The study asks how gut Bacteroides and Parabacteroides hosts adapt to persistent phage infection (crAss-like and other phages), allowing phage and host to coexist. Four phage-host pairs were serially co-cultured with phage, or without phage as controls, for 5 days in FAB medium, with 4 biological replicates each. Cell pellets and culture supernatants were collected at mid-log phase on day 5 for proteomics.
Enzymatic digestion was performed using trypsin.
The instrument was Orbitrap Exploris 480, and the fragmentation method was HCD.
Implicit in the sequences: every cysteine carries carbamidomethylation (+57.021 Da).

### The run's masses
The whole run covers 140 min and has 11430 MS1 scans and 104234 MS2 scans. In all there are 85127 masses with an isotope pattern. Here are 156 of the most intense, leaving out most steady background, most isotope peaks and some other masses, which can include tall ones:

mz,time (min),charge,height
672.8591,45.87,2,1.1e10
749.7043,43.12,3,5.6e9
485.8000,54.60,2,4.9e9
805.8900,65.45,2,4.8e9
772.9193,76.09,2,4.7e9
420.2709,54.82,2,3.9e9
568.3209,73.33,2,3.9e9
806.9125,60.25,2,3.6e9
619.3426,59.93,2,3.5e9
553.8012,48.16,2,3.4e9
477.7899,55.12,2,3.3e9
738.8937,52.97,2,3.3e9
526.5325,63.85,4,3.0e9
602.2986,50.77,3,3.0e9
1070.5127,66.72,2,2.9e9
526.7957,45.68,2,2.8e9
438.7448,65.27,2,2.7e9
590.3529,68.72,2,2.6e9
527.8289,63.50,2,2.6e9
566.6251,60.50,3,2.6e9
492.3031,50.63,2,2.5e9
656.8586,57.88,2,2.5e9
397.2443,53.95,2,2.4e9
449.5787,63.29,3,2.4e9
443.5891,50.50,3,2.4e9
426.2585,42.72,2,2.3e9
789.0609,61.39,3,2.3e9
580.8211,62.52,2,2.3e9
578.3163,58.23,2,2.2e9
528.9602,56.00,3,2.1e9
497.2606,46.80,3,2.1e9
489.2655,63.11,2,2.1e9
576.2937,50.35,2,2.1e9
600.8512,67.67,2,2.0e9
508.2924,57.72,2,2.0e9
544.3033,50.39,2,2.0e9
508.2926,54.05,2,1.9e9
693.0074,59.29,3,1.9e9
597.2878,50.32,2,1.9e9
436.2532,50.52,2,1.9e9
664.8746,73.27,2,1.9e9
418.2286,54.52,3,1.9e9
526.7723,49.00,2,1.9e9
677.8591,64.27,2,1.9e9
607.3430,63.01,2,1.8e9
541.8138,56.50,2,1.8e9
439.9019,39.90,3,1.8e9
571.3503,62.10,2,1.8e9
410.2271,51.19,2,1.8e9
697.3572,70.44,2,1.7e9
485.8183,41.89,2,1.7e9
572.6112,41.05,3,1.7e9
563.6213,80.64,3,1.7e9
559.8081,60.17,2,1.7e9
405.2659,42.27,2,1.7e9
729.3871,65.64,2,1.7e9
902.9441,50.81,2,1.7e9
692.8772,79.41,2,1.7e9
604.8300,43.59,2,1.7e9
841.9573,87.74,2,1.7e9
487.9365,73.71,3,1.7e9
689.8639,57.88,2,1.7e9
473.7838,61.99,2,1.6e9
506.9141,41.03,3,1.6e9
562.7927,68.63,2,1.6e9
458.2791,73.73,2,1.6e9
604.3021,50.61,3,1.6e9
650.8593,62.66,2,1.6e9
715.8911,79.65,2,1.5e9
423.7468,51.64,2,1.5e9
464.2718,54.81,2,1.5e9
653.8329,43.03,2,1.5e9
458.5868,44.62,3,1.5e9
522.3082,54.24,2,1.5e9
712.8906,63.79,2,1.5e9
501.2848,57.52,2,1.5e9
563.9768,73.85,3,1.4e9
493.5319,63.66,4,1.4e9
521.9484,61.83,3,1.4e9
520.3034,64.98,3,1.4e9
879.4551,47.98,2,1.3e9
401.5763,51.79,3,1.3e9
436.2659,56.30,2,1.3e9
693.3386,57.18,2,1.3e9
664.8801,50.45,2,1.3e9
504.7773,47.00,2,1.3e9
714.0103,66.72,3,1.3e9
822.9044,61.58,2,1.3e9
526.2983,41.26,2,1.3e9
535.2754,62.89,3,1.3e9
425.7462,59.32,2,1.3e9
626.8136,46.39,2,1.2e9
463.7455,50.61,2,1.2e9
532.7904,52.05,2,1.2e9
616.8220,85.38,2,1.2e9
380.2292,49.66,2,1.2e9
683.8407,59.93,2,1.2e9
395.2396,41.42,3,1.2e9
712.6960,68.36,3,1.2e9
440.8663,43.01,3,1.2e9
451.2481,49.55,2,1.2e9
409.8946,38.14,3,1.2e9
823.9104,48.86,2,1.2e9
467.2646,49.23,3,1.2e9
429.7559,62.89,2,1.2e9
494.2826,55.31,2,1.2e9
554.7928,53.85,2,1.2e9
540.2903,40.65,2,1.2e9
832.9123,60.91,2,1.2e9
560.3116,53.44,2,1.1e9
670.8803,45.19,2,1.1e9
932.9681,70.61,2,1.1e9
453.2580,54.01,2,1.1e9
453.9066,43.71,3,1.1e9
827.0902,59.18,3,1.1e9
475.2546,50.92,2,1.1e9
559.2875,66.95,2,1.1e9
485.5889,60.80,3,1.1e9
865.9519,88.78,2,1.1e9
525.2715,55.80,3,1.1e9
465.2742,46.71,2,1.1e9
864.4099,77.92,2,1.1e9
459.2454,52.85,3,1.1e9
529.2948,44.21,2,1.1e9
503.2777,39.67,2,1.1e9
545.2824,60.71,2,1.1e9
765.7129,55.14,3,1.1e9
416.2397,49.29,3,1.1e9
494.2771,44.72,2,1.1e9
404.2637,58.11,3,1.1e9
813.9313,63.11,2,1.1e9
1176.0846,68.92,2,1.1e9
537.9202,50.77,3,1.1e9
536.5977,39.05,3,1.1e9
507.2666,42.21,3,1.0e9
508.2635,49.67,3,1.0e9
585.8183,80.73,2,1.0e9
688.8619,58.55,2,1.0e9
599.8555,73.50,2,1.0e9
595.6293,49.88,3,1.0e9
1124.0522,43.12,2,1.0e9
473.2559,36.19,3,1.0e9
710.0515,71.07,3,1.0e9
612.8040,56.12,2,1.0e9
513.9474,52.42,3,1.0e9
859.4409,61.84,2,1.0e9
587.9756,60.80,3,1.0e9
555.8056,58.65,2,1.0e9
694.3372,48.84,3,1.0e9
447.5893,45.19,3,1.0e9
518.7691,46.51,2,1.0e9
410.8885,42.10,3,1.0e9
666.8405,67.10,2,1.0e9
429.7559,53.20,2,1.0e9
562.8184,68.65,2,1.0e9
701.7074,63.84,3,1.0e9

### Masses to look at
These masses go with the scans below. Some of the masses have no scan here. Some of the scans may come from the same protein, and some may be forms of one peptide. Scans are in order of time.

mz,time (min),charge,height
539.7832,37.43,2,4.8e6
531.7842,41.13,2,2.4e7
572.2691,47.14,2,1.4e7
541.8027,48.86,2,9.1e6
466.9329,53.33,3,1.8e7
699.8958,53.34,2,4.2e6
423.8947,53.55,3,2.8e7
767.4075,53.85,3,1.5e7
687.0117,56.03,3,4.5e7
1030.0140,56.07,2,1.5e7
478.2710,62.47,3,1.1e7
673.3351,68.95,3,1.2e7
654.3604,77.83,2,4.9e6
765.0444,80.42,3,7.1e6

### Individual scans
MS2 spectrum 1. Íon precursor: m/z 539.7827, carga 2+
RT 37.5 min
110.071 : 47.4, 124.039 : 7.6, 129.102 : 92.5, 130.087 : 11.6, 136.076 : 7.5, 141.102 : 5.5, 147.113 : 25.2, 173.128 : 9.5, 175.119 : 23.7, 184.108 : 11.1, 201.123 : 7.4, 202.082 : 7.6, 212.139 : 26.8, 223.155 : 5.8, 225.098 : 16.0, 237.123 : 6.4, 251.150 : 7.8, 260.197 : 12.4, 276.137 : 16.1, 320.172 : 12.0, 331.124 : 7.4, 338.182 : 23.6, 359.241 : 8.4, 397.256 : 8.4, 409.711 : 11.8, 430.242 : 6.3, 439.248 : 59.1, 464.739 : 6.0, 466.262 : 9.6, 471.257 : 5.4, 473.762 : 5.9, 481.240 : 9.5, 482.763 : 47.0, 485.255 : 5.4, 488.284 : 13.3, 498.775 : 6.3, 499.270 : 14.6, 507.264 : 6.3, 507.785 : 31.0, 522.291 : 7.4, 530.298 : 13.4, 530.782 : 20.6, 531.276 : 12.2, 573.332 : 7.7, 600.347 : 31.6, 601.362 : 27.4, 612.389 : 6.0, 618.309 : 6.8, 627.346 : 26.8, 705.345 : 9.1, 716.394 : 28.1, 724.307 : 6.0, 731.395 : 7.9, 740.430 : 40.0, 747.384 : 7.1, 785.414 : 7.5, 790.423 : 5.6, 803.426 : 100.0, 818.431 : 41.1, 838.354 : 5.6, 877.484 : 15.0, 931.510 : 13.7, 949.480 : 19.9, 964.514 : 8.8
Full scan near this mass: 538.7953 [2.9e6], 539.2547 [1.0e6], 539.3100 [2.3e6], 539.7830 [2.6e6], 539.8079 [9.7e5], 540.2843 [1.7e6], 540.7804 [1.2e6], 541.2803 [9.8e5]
Matched peaks: y_1 +R at 175.119; y_3 +IA at 359.241; y_4 +E at 488.284; y_5 +I at 601.362; y_6 +D at 716.394; y_7 +S at 803.426; y_8 +K at 931.510; y_8^2+ at 466.262; b_2 +M[Oxidation]K at 276.137; y_4-NH3 at 471.257; y_7-H2O at 785.414; b_2-CH4SO at 212.139; precursor-CH4SO^2+ at 507.785; precursor-H2O^2+ at 530.782; precursor-NH3^2+ at 531.276
Plausible peptides:
* M[Oxidation]KSDIEIAR	very strong
Another precursor seems to contribute: ISHLTEHLK, 2+, precursor 539.31. Ions: y_1 at 147.113; b_2 at 201.123; y_2 at 260.197; b_3 at 338.182; y_3 at 397.256; y_5 at 627.346; y_6 at 740.430; y_7 at 877.484; y_8 at 964.514

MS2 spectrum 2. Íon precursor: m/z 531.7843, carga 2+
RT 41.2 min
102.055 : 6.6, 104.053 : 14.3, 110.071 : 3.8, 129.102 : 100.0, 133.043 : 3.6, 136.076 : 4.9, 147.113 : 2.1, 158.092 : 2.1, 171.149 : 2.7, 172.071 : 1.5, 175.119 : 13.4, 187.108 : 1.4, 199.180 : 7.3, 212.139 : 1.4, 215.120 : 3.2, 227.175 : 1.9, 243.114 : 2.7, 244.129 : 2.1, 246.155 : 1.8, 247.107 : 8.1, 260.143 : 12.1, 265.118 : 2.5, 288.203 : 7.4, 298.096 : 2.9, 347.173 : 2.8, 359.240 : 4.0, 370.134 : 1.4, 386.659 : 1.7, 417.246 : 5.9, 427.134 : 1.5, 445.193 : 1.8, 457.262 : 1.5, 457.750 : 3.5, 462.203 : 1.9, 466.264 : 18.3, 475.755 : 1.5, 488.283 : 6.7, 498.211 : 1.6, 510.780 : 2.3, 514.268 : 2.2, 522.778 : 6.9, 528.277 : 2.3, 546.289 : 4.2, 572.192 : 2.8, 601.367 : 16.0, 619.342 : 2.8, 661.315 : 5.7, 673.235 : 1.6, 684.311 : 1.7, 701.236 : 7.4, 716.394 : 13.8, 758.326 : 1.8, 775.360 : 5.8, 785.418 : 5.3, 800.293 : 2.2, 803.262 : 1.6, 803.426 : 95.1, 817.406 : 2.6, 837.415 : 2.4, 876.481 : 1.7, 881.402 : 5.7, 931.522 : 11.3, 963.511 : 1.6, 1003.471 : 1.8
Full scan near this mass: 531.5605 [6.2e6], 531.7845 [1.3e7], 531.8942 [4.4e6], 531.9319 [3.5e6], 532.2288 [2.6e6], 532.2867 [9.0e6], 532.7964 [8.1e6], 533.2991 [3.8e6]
Relative to scan 1, this peptide measures about 16.00 Da lighter. Recurring here: scan 1's y_1, y_3, y_4, y_5, y_6, y_7, y_8 and y_8^2+. Moved by the same mass: that scan's b_2 to 260.143.
Matched peaks: y_1 +R at 175.119; y_2 +A at 246.155; y_3 +I at 359.240; y_4 +E at 488.283; y_5 +I at 601.367; y_6 +D at 716.394; y_7 +S at 803.426; y_8 +K at 931.522; y_8^2+ at 466.264; b_2 +MK at 260.143; b_3 +S at 347.173; b_4 +D at 462.203; b_7 +IEI at 817.406; y_1-NH3 at 158.092; y_7-H2O at 785.418; y_8-H2O^2+ at 457.262; y_8-NH3^2+ at 457.750; b_2-NH3 at 243.114; precursor-H2O^2+ at 522.778; int(SDIE) at 445.193; Imm-E at 102.055; Imm-M at 104.053
Plausible peptides:
* MKSDIEIAR	very strong
Another precursor seems to contribute: EYCHEVNDEELR, 3+, precursor 531.56. Ions: y_2 at 288.203; y_3 at 417.246; y_4 at 546.289; y_5 at 661.315; y_6 at 775.360; y_8 at 1003.471

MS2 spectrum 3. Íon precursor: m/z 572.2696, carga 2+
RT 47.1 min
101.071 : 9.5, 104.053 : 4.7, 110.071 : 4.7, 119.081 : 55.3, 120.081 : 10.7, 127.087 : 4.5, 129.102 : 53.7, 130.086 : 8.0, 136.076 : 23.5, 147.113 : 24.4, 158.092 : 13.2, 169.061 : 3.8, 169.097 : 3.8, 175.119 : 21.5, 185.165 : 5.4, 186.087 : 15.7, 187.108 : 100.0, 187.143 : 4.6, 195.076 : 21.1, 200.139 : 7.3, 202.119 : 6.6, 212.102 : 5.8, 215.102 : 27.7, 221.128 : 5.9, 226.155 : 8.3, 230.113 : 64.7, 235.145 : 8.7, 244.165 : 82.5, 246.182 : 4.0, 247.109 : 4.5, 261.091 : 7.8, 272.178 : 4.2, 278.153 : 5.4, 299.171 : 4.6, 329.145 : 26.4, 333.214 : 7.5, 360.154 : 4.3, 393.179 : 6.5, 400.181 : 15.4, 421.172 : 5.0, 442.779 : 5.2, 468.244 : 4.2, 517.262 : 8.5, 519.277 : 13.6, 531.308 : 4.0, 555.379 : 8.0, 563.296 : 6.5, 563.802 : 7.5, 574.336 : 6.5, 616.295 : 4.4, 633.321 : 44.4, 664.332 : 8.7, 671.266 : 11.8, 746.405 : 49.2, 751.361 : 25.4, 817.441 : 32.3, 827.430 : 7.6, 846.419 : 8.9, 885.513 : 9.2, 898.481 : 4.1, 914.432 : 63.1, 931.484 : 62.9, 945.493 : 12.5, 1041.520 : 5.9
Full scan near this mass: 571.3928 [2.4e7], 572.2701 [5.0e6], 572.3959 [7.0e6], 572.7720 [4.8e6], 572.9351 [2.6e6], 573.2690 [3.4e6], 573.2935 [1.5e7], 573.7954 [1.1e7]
Matched peaks: y_1 +K at 147.113; y_2 +P at 244.165; y_5 +SAD at 517.262; y_6 +F at 664.332; y_7 +S at 751.361; y_8 +Y at 914.432; b_2 +TQ at 230.113; b_3 +Y at 393.179; y_1-H2O at 129.102; y_1-NH3 at 130.086; y_2-H2O at 226.155; b_2-H2O at 212.102; a_2 at 202.119; int(FSAD) at 421.172; Imm-Q at 101.071; Imm-F at 120.081; Imm-Y at 136.076
Plausible peptides:
* TQYSFSADPK	very strong

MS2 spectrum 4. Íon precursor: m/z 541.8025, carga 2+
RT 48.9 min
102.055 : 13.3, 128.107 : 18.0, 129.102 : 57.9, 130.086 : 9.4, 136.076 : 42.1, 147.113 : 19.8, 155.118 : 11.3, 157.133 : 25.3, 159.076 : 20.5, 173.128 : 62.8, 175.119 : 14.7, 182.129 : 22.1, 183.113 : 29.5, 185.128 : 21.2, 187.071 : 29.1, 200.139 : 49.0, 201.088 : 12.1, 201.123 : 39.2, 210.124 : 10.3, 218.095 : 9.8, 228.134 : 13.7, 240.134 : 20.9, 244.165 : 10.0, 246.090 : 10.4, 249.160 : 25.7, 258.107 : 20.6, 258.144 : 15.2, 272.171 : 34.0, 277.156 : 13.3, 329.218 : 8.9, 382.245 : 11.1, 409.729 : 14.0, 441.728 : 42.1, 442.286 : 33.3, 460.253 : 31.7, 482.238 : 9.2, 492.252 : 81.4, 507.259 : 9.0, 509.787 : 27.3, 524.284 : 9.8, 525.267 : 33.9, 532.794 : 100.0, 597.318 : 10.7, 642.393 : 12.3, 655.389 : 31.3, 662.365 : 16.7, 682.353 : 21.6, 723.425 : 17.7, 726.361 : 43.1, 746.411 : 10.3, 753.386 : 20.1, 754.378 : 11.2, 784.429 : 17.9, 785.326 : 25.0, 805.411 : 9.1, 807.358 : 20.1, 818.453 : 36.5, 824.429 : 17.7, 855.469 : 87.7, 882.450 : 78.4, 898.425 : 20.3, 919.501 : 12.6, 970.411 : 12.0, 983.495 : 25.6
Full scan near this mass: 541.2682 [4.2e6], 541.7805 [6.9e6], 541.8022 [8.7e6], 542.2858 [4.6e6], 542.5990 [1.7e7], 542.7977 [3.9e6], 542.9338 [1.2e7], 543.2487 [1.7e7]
Matched peaks: y_1 +R at 175.119; y_2 +P at 272.171; y_6 at 655.389; y_7 +E at 784.429; y_8 +A at 855.469; b_2 +QV at 228.134; b_2-H2O at 210.124; a_2 at 200.139; precursor-H2O^2+ at 532.794; Imm-E at 102.055
Plausible peptides:
* QVAENVGIPR	very strong
Another precursor seems to contribute: DAAAASLYGSR, 2+, precursor 541.27. Ions: b_2 at 187.071; b_3 at 258.107; y_4 at 482.238; y_6 at 682.353; y_7 at 753.386; y_8 at 824.429

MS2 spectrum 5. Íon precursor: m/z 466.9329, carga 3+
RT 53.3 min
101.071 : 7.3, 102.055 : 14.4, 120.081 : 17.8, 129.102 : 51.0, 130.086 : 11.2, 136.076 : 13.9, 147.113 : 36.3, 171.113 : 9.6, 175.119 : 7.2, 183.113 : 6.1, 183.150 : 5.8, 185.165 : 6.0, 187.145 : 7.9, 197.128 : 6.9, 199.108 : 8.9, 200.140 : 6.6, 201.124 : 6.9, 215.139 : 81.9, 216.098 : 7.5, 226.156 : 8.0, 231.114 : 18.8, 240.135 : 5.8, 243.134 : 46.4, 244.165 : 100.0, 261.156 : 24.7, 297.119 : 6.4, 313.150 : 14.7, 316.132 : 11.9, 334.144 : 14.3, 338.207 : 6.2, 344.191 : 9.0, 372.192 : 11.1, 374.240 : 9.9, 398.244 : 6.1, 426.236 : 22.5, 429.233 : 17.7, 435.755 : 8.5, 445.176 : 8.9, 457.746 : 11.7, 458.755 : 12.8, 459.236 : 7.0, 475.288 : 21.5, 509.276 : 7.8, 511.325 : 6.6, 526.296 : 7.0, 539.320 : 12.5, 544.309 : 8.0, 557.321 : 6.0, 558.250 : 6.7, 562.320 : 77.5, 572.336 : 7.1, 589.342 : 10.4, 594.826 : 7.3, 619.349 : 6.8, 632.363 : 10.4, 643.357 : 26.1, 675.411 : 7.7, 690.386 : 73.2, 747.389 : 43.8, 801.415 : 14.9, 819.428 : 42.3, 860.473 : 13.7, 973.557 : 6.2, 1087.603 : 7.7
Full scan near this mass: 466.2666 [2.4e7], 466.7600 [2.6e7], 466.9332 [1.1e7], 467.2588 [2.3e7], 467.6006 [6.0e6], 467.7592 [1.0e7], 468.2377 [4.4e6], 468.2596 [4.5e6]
Matched peaks: y_1 +K at 147.113; y_5 at 632.363; y_6 +D at 747.389; y_7 +I at 860.473; y_8 +L at 973.557; y_9 +N at 1087.603; y_9^2+ at 544.309; y_10^2+ +T at 594.826; y_11^2+ +P at 643.357; b_4 at 426.236; b_5 +L at 539.320; y_1-H2O at 129.102; y_1-NH3 at 130.086; a_2 at 183.150; a_4 at 398.244; a_5 at 511.325; Imm-E at 102.055
Plausible peptides:
* IPTNLIDEEKVK	very strong

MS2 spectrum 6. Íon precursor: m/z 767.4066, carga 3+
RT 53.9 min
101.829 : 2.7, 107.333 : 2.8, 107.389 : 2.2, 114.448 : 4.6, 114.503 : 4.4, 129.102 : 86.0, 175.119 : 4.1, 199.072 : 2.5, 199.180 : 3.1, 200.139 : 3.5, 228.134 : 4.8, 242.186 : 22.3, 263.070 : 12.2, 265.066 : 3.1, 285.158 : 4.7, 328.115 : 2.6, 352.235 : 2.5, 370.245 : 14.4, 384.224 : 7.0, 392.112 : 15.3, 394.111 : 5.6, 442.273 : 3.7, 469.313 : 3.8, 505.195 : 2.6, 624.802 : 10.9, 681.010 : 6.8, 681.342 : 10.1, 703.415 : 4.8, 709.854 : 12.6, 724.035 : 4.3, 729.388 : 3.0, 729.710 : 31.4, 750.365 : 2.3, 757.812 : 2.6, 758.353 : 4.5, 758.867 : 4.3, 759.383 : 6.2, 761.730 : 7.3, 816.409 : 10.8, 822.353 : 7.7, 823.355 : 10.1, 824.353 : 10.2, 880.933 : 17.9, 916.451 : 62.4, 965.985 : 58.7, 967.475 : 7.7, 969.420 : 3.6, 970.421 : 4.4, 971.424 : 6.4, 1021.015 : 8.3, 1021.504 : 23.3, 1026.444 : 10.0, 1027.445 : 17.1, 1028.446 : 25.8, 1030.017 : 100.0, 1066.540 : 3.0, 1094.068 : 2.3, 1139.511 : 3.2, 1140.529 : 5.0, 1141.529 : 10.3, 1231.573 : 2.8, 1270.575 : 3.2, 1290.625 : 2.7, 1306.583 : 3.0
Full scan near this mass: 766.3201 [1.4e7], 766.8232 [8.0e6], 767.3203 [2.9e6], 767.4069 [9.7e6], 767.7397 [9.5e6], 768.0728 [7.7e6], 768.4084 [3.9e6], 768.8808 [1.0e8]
Matched peaks: y_1 +R at 175.119; y_10^2+ at 624.802; y_11^2+ +I at 681.342; y_12^2+ +G at 709.854; y_13^2+ +V at 759.383; y_14^2+ +N at 816.409; y_15^2+ +E at 880.933; y_16^2+ +A at 916.451; y_17^2+ +V at 965.985; y_18^2+ +Q at 1030.017; y_19^2+ +K at 1094.068; y_19^3+ at 729.710; b_2 +IK at 242.186; b_3 +Q at 370.245; b_4 +V at 469.313; y_10-NH3 at 1231.573; y_18-H2O^2+ at 1021.015; y_18-NH3^2+ at 1021.504; b_3-H2O at 352.235; precursor-NH3^3+ at 761.730; int(QV-CO) at 200.139; int(QV) at 228.134; int(NVGI) at 384.224
Plausible peptides:
* IKQVAENVGIPREEVENYGR	very strong
Another precursor seems to contribute: M[Oxidation]DELGFGNCTNTR, 2+, precursor 765.82. Ions: b_2 at 263.070; b_3 at 392.112; b_4 at 505.195; y_7 at 822.353; y_8 at 969.420; y_9 at 1026.444

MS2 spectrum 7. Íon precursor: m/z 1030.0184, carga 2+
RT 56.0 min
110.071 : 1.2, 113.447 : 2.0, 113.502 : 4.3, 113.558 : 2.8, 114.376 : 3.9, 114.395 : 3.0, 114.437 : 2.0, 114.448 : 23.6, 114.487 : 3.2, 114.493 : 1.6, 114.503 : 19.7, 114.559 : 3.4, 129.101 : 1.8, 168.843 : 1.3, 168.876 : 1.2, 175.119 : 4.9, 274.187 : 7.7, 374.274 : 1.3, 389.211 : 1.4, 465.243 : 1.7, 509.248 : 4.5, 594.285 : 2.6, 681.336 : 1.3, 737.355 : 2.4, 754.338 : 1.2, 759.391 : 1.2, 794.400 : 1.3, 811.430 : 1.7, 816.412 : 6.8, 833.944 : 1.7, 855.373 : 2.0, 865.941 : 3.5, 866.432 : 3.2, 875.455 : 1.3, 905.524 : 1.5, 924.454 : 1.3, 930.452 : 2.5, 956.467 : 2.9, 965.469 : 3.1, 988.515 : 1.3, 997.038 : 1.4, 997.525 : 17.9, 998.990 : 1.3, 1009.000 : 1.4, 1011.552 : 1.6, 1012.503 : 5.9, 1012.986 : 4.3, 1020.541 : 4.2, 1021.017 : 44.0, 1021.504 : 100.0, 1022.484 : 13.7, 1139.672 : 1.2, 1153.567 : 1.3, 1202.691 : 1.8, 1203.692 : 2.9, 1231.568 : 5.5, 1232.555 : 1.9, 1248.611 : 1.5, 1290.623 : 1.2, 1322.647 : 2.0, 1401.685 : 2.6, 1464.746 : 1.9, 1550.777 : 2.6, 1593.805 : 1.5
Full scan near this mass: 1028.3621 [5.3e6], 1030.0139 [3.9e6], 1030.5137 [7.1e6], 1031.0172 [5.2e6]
Against scan 6, the neutral mass is about 241.18 Da lighter. Shared peaks include scan 6's y_1, y_11^2+, y_13^2+ and y_14^2+.
Matched peaks: y_1 +R at 175.119; y_4 +NYG at 509.248; y_6 +VE at 737.355; y_10 at 1248.611; y_11^2+ +I at 681.336; y_13^2+ +VG at 759.391; y_14^2+ +N at 816.412; b_8 at 811.430; b_12 at 1322.647; b_14 +VE at 1550.777; y_10-NH3 at 1231.568; y_12-NH3 at 1401.685; b_8-NH3 at 794.400; precursor-H2O^2+ at 1021.017; precursor-NH3^2+ at 1021.504
Plausible peptides:
* QVAENVGIPREEVENYGR	strong

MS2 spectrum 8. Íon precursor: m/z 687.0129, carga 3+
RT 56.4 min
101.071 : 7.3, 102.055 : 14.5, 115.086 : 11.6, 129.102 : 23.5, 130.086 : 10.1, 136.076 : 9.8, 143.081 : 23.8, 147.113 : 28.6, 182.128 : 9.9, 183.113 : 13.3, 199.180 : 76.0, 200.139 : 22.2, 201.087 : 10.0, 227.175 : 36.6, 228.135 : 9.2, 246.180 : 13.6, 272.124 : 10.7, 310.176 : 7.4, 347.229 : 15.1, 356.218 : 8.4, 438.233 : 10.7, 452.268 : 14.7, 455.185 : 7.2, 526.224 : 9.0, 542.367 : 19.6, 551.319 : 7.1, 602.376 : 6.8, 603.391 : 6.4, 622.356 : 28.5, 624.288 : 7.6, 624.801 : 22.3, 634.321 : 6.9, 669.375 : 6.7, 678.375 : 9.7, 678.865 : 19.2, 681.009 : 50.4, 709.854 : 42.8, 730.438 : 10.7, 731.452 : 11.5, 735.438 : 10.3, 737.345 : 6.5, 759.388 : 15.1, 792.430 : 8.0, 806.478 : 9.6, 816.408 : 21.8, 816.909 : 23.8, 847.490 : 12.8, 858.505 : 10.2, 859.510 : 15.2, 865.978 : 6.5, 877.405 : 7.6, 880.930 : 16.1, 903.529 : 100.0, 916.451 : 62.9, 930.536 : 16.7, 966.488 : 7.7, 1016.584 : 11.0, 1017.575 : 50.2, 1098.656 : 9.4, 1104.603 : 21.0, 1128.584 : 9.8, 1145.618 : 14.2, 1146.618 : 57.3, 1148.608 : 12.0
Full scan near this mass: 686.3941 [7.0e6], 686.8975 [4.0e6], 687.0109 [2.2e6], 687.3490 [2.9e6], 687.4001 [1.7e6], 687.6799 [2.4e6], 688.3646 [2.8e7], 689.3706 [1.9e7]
Against scan 6, this peptide measures about 241.18 Da lighter. Recurring here: that scan's y_10^2+, y_12^2+, y_13^2+, y_14^2+, y_15^2+ and y_16^2+. Shifted by that mass: that scan's b_4 to 228.135 (b_2 here).
Matched peaks: y_10^2+ at 624.801; y_12^2+ +GI at 709.854; y_13^2+ +V at 759.388; y_14^2+ +N at 816.408; y_15^2+ +E at 880.930; y_16^2+ +A at 916.451; b_2 +QV at 228.135; a_1 at 101.071; a_2 at 200.139; precursor-H2O^3+ at 681.009; Imm-E at 102.055; Imm-Y at 136.076; y_14^2+ isotope at 816.909
Plausible peptides:
* QVAENVGIPREEVENYGR	strong
Another precursor seems to contribute: LIESAQQAAITVK, 2+, precursor 686.39. Ions: y_1 at 147.113; b_2 at 227.175; y_2 at 246.180; y_3 at 347.229; b_3 at 356.218; y_8 at 858.505; y_11 at 1145.618

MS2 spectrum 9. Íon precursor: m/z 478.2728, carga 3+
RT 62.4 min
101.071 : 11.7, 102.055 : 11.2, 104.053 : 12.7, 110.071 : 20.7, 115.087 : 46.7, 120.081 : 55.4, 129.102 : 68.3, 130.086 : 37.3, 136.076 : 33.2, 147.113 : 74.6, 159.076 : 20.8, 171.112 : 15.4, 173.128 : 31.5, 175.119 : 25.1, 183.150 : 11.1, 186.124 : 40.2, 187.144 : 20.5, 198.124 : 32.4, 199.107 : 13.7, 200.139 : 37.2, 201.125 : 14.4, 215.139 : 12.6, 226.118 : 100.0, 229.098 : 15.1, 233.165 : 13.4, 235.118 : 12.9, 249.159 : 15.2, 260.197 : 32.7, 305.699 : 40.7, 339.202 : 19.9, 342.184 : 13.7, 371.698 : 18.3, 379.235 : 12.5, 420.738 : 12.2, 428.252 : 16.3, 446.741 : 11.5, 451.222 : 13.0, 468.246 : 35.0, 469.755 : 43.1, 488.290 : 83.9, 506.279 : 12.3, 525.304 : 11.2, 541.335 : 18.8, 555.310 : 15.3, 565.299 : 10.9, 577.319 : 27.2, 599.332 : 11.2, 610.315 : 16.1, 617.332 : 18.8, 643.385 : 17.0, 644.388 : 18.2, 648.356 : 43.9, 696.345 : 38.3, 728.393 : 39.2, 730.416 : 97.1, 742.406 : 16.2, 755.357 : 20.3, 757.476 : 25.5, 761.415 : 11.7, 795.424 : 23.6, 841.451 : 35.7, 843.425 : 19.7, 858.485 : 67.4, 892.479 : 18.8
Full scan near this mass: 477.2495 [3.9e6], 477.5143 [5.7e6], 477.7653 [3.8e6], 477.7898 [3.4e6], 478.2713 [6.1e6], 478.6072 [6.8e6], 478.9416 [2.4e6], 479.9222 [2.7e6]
Matched peaks: y_1 +K at 147.113; y_2 +L at 260.197; y_5 +TDT at 577.319; y_6 +A at 648.356; y_7 +F at 795.424; y_8 +P at 892.479; y_8^2+ at 446.741; b_2 +IG at 171.112; b_4 +KE at 428.252; b_5 +I at 541.335; y_1-H2O at 129.102; y_1-NH3 at 130.086; Imm-E at 102.055; Imm-F at 120.081
Plausible peptides:
* IGKEIPFATDTLK	very strong

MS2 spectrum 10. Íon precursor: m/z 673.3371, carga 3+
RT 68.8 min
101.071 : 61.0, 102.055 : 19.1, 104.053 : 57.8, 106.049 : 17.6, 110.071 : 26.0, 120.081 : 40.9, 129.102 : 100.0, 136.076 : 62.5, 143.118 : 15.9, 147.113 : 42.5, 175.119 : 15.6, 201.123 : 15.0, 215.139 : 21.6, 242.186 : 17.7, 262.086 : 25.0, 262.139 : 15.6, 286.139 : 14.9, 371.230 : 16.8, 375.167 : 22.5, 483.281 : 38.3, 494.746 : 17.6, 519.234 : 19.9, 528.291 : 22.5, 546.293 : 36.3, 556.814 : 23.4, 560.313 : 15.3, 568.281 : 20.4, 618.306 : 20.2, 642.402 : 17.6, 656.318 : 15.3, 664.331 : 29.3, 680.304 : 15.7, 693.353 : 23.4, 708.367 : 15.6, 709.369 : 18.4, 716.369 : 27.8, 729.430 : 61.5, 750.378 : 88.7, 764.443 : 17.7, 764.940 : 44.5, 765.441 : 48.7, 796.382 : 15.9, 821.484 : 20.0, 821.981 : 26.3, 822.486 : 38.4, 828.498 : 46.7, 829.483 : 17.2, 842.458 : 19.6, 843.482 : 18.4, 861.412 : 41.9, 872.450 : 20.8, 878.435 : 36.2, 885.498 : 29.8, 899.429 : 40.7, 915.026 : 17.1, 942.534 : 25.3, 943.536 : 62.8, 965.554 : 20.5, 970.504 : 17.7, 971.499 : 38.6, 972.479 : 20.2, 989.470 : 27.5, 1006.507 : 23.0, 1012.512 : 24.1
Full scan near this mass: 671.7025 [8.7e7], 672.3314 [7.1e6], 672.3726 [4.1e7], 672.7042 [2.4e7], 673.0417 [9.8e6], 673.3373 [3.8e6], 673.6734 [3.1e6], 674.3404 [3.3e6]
Matched peaks: y_1 +K at 147.113; y_2 +D at 262.139; y_5 +GNL at 546.293; y_6 +F at 693.353; y_7 +G at 750.378; y_8 +Q at 878.435; b_2 +IK at 242.186; b_3 +E at 371.230; b_8 at 899.429; b_9 +L at 1012.512; y_1-H2O at 129.102; y_8-NH3 at 861.412; y_9-NH3 at 989.470; y_9-H2O^2+ at 494.746; Imm-Q at 101.071; Imm-E at 102.055; Imm-M at 104.053; Imm-F at 120.081
Plausible peptides:
* IKEPNMEGLQQGFGNLDK	very strong

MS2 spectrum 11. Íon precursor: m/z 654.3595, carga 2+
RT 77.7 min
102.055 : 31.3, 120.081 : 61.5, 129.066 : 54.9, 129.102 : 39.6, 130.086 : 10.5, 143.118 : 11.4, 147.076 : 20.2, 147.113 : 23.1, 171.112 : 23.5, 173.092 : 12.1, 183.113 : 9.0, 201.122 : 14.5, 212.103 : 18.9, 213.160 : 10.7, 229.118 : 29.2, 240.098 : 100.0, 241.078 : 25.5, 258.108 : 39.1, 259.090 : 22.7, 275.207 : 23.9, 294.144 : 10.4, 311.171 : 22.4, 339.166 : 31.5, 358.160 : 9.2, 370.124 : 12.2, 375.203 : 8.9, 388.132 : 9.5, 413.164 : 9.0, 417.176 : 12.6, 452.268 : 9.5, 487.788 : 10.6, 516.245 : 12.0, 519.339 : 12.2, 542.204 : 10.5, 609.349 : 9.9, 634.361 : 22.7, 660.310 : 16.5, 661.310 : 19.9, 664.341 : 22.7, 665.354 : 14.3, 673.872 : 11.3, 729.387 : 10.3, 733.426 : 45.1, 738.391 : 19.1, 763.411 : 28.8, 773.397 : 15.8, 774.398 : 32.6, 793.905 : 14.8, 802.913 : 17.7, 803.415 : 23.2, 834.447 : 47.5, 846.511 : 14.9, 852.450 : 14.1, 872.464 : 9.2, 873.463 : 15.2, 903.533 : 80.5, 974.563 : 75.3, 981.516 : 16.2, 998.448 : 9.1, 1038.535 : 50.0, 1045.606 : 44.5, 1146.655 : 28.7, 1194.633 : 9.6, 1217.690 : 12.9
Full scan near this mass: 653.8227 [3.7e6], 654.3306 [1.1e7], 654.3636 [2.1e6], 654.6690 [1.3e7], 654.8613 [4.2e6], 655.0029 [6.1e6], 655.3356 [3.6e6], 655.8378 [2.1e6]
Matched peaks: y_1 +K at 147.113; y_6 at 664.341; y_7 +V at 763.411; y_8 +A at 834.447; y_9 +F at 981.516; y_10 +G at 1038.535; y_12 +GV at 1194.633; b_2 +LG at 171.112; b_9 at 872.464; y_1-H2O at 129.102; y_1-NH3 at 130.086; y_2-NH3 at 201.122; a_2 at 143.118; int(VGFA) at 375.203; Imm-F at 120.081
Plausible peptides:
* LGVGFAVNNAFAK	very strong
Another precursor seems to contribute: EQVEEEATAAGIVDMIKK, 3+, precursor 654.33. Ions: b_2 at 258.108; y_2 at 275.207; y_5 at 634.361; y_6 at 733.426; y_7 at 846.511; y_8 at 903.533; y_10 at 1045.606; y_11 at 1146.655; y_12 at 1217.690

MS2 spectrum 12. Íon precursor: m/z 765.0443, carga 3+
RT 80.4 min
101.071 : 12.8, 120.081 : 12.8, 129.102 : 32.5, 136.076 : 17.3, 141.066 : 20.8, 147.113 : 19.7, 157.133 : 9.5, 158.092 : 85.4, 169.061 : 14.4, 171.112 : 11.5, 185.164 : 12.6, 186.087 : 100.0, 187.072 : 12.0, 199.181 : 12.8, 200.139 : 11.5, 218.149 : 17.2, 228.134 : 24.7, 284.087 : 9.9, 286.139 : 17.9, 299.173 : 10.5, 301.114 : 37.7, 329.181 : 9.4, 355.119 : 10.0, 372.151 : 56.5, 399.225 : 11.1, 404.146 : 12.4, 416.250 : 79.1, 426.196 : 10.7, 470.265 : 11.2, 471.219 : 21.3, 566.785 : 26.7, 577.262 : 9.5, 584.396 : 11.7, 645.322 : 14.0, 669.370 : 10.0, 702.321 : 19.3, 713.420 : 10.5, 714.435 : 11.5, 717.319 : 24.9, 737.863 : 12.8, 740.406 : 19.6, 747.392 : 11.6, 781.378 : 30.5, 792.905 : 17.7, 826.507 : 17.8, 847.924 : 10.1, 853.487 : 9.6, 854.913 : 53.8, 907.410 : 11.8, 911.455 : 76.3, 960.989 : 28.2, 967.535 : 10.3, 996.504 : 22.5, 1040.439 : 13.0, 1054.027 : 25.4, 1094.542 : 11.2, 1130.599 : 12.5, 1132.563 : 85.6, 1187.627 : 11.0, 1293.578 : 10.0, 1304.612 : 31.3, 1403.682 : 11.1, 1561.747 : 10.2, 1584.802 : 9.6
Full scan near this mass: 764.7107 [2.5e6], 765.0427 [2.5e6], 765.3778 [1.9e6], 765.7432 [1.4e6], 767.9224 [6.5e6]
Matched peaks: y_1 +K at 147.113; y_2 +A at 218.149; y_4 +PT at 416.250; y_6 +ND at 645.322; y_8 +FD at 907.410; y_10 +PK at 1132.563; y_10^2+ at 566.785; y_12 +GD at 1304.612; y_13 +V at 1403.682; y_14^2+ +A at 737.863; y_15 +S at 1561.747; y_15^2+ at 781.378; y_16^2+ +F at 854.913; y_17^2+ +L at 911.455; y_18^2+ +V at 960.989; y_19^2+ +A at 996.504; y_20^2+ +D at 1054.027; b_2 +NA at 186.087; b_3 +D at 301.114; b_4 +A at 372.151; b_5 +V at 471.219; y_1-H2O at 129.102; y_2-H2O at 200.139; y_4-NH3 at 399.225; b_2-NH3 at 169.061; b_3-NH3 at 284.087; a_2 at 158.092; int(AV) at 171.112; int(AD) at 187.072; int(AVG) at 228.134; int(DAV) at 286.139; int(PKFDND) at 717.319; Imm-F at 120.081
Plausible peptides:
* NADAVLFSAVGDPKFDNDPTAK via the M+1 peak	strong
Another precursor seems to contribute: IIQQVQPDEIYNLAAQSHVK, 3+, precursor 765.41. Ions: y_6 at 669.370; y_7 at 740.406; y_8 at 853.487; y_9 at 967.535; y_10 at 1130.599; y_14 at 1584.802

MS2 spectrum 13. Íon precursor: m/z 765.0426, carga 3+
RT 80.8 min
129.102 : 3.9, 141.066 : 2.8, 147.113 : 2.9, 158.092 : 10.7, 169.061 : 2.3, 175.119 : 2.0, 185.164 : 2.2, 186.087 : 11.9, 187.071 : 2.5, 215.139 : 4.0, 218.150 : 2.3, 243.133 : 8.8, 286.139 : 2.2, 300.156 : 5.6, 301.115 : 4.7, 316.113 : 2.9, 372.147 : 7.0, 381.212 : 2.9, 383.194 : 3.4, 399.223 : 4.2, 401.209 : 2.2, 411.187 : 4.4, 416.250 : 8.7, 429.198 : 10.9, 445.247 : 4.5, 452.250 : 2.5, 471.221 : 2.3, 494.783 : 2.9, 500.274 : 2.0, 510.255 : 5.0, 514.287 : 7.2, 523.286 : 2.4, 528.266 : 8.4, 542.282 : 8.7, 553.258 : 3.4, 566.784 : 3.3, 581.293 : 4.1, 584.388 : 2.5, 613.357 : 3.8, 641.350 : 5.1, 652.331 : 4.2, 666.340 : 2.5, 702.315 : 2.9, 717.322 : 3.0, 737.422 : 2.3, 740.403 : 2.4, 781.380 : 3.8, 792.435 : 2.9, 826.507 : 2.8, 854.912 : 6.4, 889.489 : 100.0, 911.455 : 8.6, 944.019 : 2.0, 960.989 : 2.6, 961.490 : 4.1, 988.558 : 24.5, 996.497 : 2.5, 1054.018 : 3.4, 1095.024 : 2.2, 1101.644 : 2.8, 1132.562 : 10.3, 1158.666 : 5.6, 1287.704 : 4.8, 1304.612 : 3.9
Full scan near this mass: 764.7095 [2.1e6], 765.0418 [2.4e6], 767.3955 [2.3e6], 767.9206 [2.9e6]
Matched peaks: y_1 +K at 147.113; y_2 +A at 218.150; y_4 +PT at 416.250; y_10 at 1132.562; y_10^2+ at 566.784; y_12 +GD at 1304.612; y_15^2+ +SAV at 781.380; y_16^2+ +F at 854.912; y_17^2+ +L at 911.455; y_18^2+ +V at 960.989; y_20^2+ +DA at 1054.018; b_2 +NA at 186.087; b_3 +D at 301.115; b_4 +A at 372.147; b_5 +V at 471.221; y_1-H2O at 129.102; y_4-NH3 at 399.223; b_2-NH3 at 169.061; a_2 at 158.092; int(DAV) at 286.139; int(PKFDND) at 717.322; y_18^2+ isotope at 961.490
Plausible peptides:
* NADAVLFSAVGDPKFDNDPTAK via the M+1 peak	strong

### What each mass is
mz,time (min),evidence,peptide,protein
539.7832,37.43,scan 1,M[Oxidation]KSDIEIAR,fhs
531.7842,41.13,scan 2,MKSDIEIAR,fhs
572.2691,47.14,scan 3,TQYSFSADPK,fhs
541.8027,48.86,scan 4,QVAENVGIPR,fhs
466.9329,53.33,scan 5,IPTNLIDEEKVK,fhs
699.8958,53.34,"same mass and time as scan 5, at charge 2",IPTNLIDEEKVK,fhs
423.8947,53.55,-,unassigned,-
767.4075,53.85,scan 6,IKQVAENVGIPREEVENYGR,fhs
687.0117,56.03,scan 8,QVAENVGIPREEVENYGR,fhs
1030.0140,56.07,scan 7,QVAENVGIPREEVENYGR,fhs
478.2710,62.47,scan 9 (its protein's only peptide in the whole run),IGKEIPFATDTLK,Hydrolase (A0A415NE22) (rests on one peptide)
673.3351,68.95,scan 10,IKEPNMEGLQQGFGNLDK,fhs
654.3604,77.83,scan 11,LGVGFAVNNAFAK,fhs
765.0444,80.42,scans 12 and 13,NADAVLFSAVGDPKFDNDPTAK via the M+1 peak,leuB

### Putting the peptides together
- Scans 1, 2, 3, 4, 5, 6, 7, 8, 10 and 11: 8 peptides of Formate--tetrahydrofolate ligase (fhs, A0AB37MEQ1, Bacteroides intestinalis). These scans cover residues 1-9, 16-35, 40-51, 344-361, 399-411 and 490-499 of its 556 residues.